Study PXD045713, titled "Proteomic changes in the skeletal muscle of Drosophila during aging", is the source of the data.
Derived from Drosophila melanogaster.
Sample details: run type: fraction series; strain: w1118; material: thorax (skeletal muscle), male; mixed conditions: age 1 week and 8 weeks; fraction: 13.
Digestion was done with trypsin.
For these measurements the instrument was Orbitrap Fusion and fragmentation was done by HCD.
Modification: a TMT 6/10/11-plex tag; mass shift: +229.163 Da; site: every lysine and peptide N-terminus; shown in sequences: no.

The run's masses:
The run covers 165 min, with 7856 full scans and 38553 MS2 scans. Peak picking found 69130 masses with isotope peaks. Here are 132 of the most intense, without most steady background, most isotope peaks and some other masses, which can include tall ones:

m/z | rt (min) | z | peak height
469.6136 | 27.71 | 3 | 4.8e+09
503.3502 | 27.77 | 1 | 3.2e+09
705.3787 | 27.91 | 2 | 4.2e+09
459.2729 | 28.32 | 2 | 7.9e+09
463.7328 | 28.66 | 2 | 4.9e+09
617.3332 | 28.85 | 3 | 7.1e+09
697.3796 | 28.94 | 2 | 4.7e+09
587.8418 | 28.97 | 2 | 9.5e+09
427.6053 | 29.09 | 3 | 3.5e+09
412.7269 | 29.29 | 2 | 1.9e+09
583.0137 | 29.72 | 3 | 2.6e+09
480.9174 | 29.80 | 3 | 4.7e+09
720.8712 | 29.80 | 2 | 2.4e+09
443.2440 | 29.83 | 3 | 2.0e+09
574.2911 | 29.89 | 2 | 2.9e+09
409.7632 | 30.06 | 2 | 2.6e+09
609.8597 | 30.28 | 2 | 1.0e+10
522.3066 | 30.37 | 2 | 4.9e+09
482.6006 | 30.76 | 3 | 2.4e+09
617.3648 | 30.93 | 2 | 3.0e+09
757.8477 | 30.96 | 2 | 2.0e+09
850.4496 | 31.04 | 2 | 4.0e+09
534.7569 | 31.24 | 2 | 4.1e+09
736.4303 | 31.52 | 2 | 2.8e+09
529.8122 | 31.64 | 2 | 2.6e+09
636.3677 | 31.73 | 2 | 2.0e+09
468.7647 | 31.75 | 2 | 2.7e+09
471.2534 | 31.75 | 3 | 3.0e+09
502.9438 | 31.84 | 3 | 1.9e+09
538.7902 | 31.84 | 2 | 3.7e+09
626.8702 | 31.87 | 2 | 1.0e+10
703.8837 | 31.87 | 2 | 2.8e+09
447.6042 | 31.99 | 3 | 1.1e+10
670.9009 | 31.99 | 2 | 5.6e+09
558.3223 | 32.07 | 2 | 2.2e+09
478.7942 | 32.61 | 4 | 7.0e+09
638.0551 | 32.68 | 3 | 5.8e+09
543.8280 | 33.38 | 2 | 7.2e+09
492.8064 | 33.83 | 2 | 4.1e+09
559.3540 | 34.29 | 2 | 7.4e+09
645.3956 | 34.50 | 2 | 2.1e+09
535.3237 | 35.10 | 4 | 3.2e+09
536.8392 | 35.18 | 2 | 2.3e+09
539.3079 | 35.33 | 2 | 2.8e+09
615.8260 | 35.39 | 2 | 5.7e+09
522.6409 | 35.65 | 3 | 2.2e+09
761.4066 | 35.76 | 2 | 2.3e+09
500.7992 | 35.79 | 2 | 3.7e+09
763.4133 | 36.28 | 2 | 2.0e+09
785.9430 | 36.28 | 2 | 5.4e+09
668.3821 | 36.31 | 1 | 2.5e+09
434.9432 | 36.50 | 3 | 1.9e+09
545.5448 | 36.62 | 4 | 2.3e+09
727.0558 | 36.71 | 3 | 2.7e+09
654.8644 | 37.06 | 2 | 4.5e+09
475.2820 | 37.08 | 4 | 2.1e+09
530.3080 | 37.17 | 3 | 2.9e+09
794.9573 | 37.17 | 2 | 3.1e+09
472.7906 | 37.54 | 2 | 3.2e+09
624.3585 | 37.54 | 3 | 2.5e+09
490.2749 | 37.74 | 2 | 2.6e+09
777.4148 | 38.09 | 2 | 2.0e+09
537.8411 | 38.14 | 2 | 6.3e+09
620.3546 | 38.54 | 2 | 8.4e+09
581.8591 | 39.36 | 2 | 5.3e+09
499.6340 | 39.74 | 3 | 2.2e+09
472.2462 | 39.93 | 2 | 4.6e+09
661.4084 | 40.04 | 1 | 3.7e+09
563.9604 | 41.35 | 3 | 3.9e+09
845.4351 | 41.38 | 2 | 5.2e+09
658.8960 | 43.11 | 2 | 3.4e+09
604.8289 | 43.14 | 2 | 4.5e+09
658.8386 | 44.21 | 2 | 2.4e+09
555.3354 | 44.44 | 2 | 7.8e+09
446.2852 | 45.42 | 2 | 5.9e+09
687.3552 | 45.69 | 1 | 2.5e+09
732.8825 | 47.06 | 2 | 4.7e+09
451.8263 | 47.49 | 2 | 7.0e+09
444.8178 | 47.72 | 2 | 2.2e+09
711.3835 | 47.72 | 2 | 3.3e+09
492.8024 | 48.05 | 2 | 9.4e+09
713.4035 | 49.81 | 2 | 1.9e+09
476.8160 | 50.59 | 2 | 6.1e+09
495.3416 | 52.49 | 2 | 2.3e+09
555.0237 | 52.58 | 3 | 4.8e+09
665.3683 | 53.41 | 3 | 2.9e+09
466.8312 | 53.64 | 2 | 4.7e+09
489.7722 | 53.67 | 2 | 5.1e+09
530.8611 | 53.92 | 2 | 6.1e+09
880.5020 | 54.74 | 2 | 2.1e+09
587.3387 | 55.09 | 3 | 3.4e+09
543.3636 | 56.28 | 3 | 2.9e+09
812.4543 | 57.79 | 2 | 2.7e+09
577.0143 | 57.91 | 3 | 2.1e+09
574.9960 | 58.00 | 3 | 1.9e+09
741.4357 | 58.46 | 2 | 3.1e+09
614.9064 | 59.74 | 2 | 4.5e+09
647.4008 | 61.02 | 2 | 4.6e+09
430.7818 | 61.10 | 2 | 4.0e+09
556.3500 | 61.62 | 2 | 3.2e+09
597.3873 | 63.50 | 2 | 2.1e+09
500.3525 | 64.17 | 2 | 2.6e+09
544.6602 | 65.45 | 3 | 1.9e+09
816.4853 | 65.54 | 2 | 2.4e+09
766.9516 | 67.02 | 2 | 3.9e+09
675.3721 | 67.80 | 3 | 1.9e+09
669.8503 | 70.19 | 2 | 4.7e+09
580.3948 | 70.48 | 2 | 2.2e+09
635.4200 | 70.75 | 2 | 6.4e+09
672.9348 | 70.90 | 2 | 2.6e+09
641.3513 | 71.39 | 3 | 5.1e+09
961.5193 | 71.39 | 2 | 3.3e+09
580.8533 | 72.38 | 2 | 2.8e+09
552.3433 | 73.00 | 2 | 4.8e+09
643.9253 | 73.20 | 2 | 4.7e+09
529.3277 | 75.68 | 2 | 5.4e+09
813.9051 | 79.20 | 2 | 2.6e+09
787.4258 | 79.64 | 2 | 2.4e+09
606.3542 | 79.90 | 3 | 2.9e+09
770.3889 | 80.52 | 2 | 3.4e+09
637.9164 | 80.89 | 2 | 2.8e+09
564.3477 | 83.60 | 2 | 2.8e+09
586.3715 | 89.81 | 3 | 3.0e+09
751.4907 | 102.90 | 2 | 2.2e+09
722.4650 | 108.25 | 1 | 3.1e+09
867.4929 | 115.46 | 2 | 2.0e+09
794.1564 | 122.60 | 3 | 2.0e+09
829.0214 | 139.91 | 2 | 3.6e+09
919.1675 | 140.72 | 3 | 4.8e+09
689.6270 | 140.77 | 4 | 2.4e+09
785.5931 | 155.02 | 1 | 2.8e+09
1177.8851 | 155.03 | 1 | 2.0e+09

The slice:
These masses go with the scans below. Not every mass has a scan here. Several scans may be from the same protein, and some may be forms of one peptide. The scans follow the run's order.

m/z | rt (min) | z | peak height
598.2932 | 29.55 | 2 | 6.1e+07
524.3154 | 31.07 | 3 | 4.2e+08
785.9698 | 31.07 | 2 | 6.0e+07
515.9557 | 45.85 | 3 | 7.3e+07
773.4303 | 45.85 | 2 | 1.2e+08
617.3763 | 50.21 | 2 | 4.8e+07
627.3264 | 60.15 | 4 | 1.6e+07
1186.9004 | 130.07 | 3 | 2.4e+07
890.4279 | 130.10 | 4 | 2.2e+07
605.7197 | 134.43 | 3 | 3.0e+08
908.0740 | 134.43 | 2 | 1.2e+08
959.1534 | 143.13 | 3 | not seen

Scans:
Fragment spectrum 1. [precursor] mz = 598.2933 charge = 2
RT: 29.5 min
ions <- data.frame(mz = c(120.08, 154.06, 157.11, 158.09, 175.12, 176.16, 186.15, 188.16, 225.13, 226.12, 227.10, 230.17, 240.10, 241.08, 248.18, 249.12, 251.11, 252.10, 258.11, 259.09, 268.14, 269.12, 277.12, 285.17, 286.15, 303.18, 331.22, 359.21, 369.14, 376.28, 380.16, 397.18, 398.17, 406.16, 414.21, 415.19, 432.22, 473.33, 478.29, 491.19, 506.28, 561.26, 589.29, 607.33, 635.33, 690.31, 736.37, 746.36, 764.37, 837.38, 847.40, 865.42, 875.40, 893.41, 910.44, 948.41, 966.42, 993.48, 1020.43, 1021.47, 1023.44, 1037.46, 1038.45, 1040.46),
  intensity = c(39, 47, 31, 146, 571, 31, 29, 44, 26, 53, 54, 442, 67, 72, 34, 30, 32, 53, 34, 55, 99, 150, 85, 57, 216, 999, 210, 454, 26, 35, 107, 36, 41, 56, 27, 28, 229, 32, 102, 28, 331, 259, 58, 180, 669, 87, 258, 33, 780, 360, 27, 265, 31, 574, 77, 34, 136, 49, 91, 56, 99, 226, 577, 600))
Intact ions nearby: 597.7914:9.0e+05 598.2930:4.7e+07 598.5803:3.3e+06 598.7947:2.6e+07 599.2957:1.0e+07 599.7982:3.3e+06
Ion assignments:
y1 175.12
y2 303.18
y3 432.22
y4 561.26
y5 690.31
y6 837.38
b1 359.21
b2 506.28
b3 635.33
b4 764.37
b5 893.41
b6 1021.47
y1-H2O 157.11
y1-NH3 158.09
y2-H2O 285.17
y2-NH3 286.15
y3-H2O 414.21
y3-NH3 415.19
b4-H2O 746.36
b5-H2O 875.40
a1 331.22
a2 478.29
a3 607.33
a4 736.37
a5 865.42
a6 993.48
parent-H2O++ 589.29
internal EQ-H2O 240.10
internal EE-H2O 241.08
internal FE-CO 249.12
internal EQ 258.11
internal EE 259.09
internal FE 277.12
internal FEE 406.16
imm F 120.08
whole tag 230.17
Candidates:
* EFEEEQR | 99%
From: Protein CDV3 homolog (CG3760, Q8MMC4)

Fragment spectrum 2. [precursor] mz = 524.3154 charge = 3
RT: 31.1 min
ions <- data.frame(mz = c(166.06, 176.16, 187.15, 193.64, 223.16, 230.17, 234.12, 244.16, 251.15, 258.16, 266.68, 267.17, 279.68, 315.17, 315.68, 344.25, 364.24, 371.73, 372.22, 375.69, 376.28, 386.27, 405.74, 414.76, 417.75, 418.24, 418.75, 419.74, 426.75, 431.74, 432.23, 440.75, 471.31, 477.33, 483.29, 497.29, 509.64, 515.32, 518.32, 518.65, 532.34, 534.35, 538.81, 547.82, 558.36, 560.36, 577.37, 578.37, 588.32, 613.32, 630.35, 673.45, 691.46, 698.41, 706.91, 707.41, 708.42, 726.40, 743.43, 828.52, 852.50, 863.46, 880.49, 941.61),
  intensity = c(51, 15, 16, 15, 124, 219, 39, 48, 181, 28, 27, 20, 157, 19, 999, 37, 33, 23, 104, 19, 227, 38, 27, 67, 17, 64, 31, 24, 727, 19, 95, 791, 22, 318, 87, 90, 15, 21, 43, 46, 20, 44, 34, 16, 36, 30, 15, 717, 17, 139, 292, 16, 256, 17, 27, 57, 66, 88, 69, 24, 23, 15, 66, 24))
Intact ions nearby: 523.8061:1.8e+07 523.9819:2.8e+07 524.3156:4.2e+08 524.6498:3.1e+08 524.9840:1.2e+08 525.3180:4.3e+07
Ion assignments:
y1 376.28
y2 477.33
y3 578.37
y4 691.46
y5 828.52
y5++ 414.76
y6 941.61
y6++ 471.31
b1 386.27
b1++ 193.64
b2 515.32
b2++ 258.16
b3 630.35
b3++ 315.68
b4 743.43
b4++ 372.22
b5 880.49
b5++ 440.75
b6++ 497.29
b7++ 547.82
y3-H2O 560.36
y4-H2O 673.45
b3-NH3 613.32
b4-NH3 726.40
b5-NH3 863.46
b5-H2O++ 431.74
b5-NH3++ 432.23
b7-H2O++ 538.81
a5 852.50
parent-H2O+++ 518.32
parent-NH3+++ 518.65
internal IH-CO 223.16
internal IH 251.15
internal IHI 364.24
whole tag 230.17
Candidates:
* REDIHITTK | 99%
From: BcDNA.GH10614 (Ar3, Q9Y112)

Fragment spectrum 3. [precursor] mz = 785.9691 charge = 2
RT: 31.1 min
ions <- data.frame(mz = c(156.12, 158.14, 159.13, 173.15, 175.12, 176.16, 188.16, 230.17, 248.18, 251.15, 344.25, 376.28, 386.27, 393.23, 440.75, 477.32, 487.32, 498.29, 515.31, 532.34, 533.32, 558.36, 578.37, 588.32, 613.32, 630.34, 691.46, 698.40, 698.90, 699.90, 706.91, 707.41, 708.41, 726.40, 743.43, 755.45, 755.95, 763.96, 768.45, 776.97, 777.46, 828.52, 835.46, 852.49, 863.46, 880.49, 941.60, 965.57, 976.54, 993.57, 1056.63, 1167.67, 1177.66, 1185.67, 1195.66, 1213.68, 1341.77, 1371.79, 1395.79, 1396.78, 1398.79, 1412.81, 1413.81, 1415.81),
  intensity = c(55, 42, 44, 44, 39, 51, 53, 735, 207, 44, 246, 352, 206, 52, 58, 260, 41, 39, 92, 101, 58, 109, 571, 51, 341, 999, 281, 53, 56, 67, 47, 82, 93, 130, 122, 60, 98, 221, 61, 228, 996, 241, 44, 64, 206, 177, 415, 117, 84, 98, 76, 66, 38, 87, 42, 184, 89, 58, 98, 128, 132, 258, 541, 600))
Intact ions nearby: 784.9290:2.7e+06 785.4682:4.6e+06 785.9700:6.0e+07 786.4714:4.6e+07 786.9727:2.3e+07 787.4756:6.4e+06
Same neutral mass as scan 2, in a different charge state and at about the same time. Recurring here: that scan's b5, b5++, y1, y2, y3, y4, y5 and y6.
Ion assignments:
y1 376.28
y2 477.32
y3 578.37
y4 691.46
y5 828.52
y6 941.60
y7 1056.63
y8 1185.67
b1 386.27
b2 515.31
b3 630.34
b4 743.43
b5 880.49
b5++ 440.75
b6 993.57
b8 1195.66
y8-H2O 1167.67
b2-NH3 498.29
b3-NH3 613.32
b4-NH3 726.40
b5-NH3 863.46
b6-NH3 976.54
b8-H2O 1177.66
a2 487.32
a5 852.49
a6 965.57
parent-H2O++ 776.97
parent-NH3++ 777.46
internal IH 251.15
whole tag 230.17
Candidates:
* REDIHITTK | 99%
From: BcDNA.GH10614 (Ar3, Q9Y112)

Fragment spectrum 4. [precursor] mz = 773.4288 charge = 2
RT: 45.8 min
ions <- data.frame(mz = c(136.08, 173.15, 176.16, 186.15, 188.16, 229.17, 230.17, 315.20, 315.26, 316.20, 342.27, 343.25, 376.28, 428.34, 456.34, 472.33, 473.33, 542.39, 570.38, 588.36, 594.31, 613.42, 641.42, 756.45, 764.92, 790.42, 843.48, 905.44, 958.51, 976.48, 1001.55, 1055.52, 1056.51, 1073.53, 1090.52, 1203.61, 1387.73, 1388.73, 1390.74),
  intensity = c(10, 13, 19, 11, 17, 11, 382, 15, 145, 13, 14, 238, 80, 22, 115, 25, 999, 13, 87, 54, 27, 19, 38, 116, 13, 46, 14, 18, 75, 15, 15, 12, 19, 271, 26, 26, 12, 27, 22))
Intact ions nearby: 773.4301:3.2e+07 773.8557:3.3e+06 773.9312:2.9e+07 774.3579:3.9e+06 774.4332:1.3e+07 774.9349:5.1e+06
Ion assignments:
y1 376.28
y2 473.33
y3 588.36
y5 790.42
y6 905.44
y7 976.48
y8 1090.52
y9 1203.61
b1 343.25
b2 456.34
b3 570.38
b4 641.42
b5 756.45
b6 843.48
b7 958.51
b8 1073.53
b8-H2O 1055.52
b8-NH3 1056.51
a1 315.26
a2 428.34
a3 542.39
a4 613.42
parent-NH3++ 764.92
whole tag 230.17
Candidates:
* IINADSDDPK | 99%
From: 26S proteasome regulatory subunit 7 (Rpt1, Q7KMQ0)

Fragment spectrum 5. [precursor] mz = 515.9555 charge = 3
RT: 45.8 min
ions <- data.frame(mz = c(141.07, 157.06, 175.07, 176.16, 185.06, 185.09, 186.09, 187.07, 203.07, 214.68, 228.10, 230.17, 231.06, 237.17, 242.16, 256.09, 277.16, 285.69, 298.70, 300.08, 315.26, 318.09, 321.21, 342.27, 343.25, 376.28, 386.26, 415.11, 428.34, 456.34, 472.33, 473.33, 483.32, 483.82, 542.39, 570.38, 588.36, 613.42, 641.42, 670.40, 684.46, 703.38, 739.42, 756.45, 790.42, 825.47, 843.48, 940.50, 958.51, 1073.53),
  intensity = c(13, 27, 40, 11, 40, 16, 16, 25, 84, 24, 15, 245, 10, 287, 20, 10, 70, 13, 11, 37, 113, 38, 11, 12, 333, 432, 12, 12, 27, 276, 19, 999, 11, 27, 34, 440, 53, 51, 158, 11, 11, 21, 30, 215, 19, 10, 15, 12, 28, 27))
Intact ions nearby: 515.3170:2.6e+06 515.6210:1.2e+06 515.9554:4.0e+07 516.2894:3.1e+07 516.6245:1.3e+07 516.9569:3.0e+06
Same neutral mass as scan 4, at another charge and at about the same time. Recurring here: scan 4's b5, b6, b7, b8, y1, y2, y3 and y5.
Ion assignments:
y1 376.28
y2 473.33
y2++ 237.17
y3 588.36
y4 703.38
y5 790.42
b1 343.25
b2 456.34
b3 570.38
b4 641.42
b5 756.45
b6 843.48
b7 958.51
b8 1073.53
b5-NH3 739.42
b6-H2O 825.47
b7-H2O 940.50
a1 315.26
a2 428.34
a3 542.39
a4 613.42
internal DS-CO 175.07
internal DS-H2O 185.06
internal NA 186.09
internal AD 187.07
internal DS 203.07
internal DD 231.06
internal DSD-H2O 300.08
internal DSD 318.09
whole tag 230.17
Candidates:
* IINADSDDPK | 99%
From: 26S proteasome regulatory subunit 7 (Rpt1, Q7KMQ0)

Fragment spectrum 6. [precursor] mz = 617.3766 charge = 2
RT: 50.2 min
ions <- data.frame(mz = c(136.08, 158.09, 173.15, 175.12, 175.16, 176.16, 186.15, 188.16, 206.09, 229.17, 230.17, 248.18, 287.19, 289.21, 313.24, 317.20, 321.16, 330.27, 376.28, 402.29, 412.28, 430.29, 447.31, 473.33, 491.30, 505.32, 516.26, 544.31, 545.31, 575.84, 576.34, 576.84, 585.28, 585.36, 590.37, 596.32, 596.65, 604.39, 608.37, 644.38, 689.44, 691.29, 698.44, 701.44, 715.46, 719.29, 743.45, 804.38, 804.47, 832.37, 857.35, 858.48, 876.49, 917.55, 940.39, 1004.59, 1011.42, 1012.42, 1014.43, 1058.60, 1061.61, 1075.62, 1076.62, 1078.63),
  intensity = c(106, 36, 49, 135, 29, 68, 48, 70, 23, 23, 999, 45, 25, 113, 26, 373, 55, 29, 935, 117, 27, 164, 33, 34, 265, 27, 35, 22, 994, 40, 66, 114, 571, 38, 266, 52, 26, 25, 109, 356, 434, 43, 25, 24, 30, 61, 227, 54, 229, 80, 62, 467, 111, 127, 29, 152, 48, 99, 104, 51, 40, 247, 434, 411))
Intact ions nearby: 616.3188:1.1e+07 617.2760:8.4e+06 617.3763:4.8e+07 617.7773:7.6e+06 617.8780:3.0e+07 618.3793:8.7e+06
Ion assignments:
y1 376.28
y2 491.30
y3 590.37
y4 689.44
y5 804.47
y6 917.55
b1 317.20
b2 430.29
b3 545.31
b4 644.38
b5 743.45
b6 858.48
b2-H2O 412.28
a1 289.21
a2 402.29
a5 715.46
parent-H2O++ 608.37
whole tag 230.17
Candidates:
* SIDVVDK | 99%
From: Uncharacterized protein, isoform A (Dmel\CG15611, A1ZAQ4)

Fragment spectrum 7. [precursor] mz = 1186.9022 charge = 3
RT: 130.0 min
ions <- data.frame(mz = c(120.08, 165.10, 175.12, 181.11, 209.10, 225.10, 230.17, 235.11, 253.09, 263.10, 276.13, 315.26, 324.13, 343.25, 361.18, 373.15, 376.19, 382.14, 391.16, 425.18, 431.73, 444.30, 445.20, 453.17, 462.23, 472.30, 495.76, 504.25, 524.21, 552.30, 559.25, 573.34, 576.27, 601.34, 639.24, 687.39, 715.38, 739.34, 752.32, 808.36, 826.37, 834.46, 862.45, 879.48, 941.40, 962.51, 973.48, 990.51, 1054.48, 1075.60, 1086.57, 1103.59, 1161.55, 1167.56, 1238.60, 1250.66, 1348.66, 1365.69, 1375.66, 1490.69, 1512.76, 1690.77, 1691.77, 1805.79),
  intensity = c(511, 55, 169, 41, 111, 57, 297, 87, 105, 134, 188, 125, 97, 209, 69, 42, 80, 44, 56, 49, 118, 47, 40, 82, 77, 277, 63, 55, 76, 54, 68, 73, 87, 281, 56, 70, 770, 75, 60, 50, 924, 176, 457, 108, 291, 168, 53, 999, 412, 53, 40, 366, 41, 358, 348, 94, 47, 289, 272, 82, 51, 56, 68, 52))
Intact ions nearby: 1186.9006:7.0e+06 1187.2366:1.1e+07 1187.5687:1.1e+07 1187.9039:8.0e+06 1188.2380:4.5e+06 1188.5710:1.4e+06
Ion assignments:
y1 175.12
y3 361.18
y4 462.23
y5 576.27
y6 739.34
y7 826.37
y8 941.40
y9 1054.48
y10 1167.56
y11 1238.60
y12 1375.66
y13 1490.69
y15 1690.77
y16 1805.79
b1 343.25
b2 472.30
b3 601.34
b4 715.38
b5 862.45
b6 990.51
b7 1103.59
b8 1250.66
b9 1365.69
b10 1512.76
y4-NH3 445.20
y5-NH3 559.25
y7-H2O 808.36
b6-NH3 973.48
b7-NH3 1086.57
b9-NH3 1348.66
a1 315.26
a2 444.30
a3 573.34
a4 687.39
a5 834.46
a6 962.51
a7 1075.60
internal HA-CO 181.11
internal HA 209.10
internal DH-CO 225.10
internal FD-CO 235.11
internal DH 253.09
internal FD 263.10
internal FQ 276.13
internal DHA 324.13
internal ENF-H2O 373.15
internal IFD 376.19
internal EDH 382.14
internal ENF 391.16
internal AEDH 453.17
internal QIFD 504.25
imm F 120.08
whole tag 230.17
y15 isotope 1691.77
Candidates:
* IEENFQIFDFQLDAEDHAILDSYNTGER | 99%
From: BcDNA.GH10614 (Ar3, Q9Y112)

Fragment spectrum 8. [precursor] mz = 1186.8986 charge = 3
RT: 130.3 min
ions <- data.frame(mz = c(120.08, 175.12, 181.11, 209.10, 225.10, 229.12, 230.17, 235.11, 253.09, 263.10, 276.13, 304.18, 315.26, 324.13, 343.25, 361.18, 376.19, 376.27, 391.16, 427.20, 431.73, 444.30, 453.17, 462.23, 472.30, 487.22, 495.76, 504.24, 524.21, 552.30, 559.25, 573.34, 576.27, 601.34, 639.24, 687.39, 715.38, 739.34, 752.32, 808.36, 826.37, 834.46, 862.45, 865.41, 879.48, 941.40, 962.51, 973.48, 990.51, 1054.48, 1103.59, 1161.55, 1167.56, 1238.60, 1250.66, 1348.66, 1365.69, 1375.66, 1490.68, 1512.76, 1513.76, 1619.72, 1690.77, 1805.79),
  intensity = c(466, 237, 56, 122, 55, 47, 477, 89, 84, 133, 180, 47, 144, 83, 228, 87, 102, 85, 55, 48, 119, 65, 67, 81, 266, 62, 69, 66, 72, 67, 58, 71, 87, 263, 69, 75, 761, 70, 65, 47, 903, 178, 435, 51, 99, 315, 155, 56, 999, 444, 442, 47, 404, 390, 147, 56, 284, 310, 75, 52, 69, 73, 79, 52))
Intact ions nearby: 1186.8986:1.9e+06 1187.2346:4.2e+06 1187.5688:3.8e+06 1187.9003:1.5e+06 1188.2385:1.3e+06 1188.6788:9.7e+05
Same precursor as scan 7 and at about the same time. Recurring here: that scan's y8, y9, y10, y11, y12, y13, y15 and y16.
Ion assignments:
y1 175.12
y3 361.18
y4 462.23
y5 576.27
y6 739.34
y7 826.37
y8 941.40
y9 1054.48
y10 1167.56
y11 1238.60
y12 1375.66
y13 1490.68
y14 1619.72
y15 1690.77
y16 1805.79
b1 343.25
b2 472.30
b3 601.34
b4 715.38
b5 862.45
b6 990.51
b7 1103.59
b8 1250.66
b9 1365.69
b10 1512.76
y5-NH3 559.25
y7-H2O 808.36
b6-NH3 973.48
b9-NH3 1348.66
a1 315.26
a2 444.30
a3 573.34
a4 687.39
a5 834.46
a6 962.51
internal HA-CO 181.11
internal HA 209.10
internal DH-CO 225.10
internal LD 229.12
internal FD-CO 235.11
internal DH 253.09
internal FD 263.10
internal FQ 276.13
internal DHA 324.13
internal IFD 376.19
internal ENF 391.16
internal AEDH 453.17
internal QIFD 504.24
imm F 120.08
whole tag 230.17
b10 isotope 1513.76
Candidates:
* IEENFQIFDFQLDAEDHAILDSYNTGER | 99%
From: BcDNA.GH10614 (Ar3, Q9Y112)

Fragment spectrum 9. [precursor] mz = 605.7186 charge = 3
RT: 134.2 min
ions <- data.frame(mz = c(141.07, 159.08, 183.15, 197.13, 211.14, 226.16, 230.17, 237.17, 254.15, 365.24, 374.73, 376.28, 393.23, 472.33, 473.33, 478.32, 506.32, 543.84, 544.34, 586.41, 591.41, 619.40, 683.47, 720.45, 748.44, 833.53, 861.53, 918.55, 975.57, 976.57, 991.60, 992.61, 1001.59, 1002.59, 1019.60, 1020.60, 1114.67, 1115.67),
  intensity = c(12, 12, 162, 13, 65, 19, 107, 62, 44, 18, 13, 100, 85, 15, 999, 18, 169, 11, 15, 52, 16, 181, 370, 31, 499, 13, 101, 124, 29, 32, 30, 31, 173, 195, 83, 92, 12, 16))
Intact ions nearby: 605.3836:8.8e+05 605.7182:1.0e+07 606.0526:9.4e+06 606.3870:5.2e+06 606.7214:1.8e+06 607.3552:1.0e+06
Ion assignments:
y1 376.28
y2 473.33
y2++ 237.17
y3 586.41
y4 683.47
b1 393.23
b2 506.32
b3 619.40
b4 748.44
b5 861.53
b6 918.55
b7 1019.60
b7-H2O 1001.59
b8-H2O 1114.67
a1 365.24
a2 478.32
a3 591.41
a4 720.45
a5 833.53
a7 991.60
internal GT-H2O 141.07
internal GT 159.08
internal IP-CO 183.15
internal IP 211.14
whole tag 230.17
a7 isotope 992.61
b7-H2O isotope 1002.59
b7 isotope 1020.60
b8-H2O isotope 1115.67
Candidates:
* YLIEIGTIPLPK | 99%
From: BcDNA.GH10614 (Ar3, Q9Y112)

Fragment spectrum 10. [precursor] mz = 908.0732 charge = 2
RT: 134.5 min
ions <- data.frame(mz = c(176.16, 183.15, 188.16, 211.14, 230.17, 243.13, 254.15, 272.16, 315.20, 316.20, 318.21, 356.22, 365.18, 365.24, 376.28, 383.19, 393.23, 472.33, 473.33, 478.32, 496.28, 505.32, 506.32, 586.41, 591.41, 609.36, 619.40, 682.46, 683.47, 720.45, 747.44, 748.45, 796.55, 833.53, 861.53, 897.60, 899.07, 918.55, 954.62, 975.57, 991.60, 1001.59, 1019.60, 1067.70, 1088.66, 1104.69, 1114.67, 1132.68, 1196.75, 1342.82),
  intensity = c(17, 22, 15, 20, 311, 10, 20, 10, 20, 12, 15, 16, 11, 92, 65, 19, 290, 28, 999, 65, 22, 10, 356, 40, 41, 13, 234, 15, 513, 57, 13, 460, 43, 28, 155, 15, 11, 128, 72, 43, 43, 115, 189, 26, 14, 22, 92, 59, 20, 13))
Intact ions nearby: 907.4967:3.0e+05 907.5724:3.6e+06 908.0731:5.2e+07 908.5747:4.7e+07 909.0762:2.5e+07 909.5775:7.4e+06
Same neutral mass as scan 9, at another charge and at about the same time. Shared peaks include scan 9's b4, b5, b6, b7, y1, y2, y3 and y4.
Ion assignments:
y1 376.28
y2 473.33
y3 586.41
y4 683.47
y5 796.55
y6 897.60
y7 954.62
y8 1067.70
y9 1196.75
b1 393.23
b2 506.32
b3 619.40
b4 748.45
b5 861.53
b6 918.55
b7 1019.60
b8 1132.68
b10 1342.82
b7-H2O 1001.59
b8-H2O 1114.67
a1 365.24
a2 478.32
a3 591.41
a4 720.45
a5 833.53
a7 991.60
a8 1104.69
parent-H2O++ 899.07
internal IP-CO 183.15
internal IP 211.14
internal IE 243.13
internal IGT-H2O 254.15
internal IGT 272.16
internal LIE 356.22
whole tag 230.17
Candidates:
* YLIEIGTIPLPK | 99%
From: BcDNA.GH10614 (Ar3, Q9Y112)

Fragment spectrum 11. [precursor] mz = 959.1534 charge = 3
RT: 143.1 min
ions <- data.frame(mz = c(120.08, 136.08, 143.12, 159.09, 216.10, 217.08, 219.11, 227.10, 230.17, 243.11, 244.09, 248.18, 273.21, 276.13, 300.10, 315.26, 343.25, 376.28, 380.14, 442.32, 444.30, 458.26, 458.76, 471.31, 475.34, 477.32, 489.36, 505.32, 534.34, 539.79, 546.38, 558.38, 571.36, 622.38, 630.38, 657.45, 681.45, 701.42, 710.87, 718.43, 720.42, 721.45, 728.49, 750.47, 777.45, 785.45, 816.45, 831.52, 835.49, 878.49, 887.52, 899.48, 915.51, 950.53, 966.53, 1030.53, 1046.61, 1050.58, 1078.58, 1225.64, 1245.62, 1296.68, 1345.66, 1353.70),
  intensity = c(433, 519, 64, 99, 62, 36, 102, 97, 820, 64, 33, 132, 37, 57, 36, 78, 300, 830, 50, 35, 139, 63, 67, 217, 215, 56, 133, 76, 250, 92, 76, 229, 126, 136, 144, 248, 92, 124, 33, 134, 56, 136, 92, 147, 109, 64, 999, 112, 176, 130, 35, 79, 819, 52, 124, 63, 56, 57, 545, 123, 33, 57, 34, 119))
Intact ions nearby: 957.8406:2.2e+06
Ion assignments:
y1 376.28
y2 475.34
y3 622.38
y4 785.45
y5 899.48
y6 1030.53
b1 343.25
b2 444.30
b3 630.38
b4 701.42
b5 816.45
b6 915.51
b7 1078.58
b8 1225.64
b9 1296.68
b10 1353.70
y3-CH4SO 558.38
y4-CH4SO 721.45
y5-CH4SO 835.49
y6-CH4SO 966.53
y9-CH4SO 1345.66
a1 315.26
a6 887.52
a7 1050.58
internal TD 217.08
internal FA 219.11
internal FAG 276.13
internal TDY 380.14
imm F 120.08
imm Y 136.08
imm W 159.09
whole tag 230.17
Candidates:
* LTWADVYFAGITDYMNYM[Oxidation]VK | 99%
From: Glutathione S-transferase S1 (GstS1, P41043)

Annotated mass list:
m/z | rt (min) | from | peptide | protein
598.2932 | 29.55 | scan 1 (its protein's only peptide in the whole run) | EFEEEQR | CG3760 (rests on one peptide)
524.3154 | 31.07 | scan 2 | REDIHITTK | Ar3
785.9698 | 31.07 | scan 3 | REDIHITTK | Ar3
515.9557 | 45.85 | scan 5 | IINADSDDPK | Rpt1
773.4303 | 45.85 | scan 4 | IINADSDDPK | Rpt1
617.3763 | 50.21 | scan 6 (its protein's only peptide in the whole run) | SIDVVDK | Uncharacterized protein, isoform A (A1ZAQ4) (rests on one peptide)
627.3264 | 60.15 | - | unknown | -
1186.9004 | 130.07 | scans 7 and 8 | IEENFQIFDFQLDAEDHAILDSYNTGER | Ar3
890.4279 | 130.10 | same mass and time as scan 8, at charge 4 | IEENFQIFDFQLDAEDHAILDSYNTGER | Ar3
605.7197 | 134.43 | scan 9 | YLIEIGTIPLPK | Ar3
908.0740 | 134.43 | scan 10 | YLIEIGTIPLPK | Ar3
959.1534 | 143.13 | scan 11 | LTWADVYFAGITDYMNYM[Oxidation]VK | GstS1

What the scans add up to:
- Scans 2, 3, 7, 8, 9 and 10: 3 peptides of BcDNA.GH10614 (Ar3, Q9Y112). These scans cover residues 73-81, 252-263 and 270-297 of its 316 residues.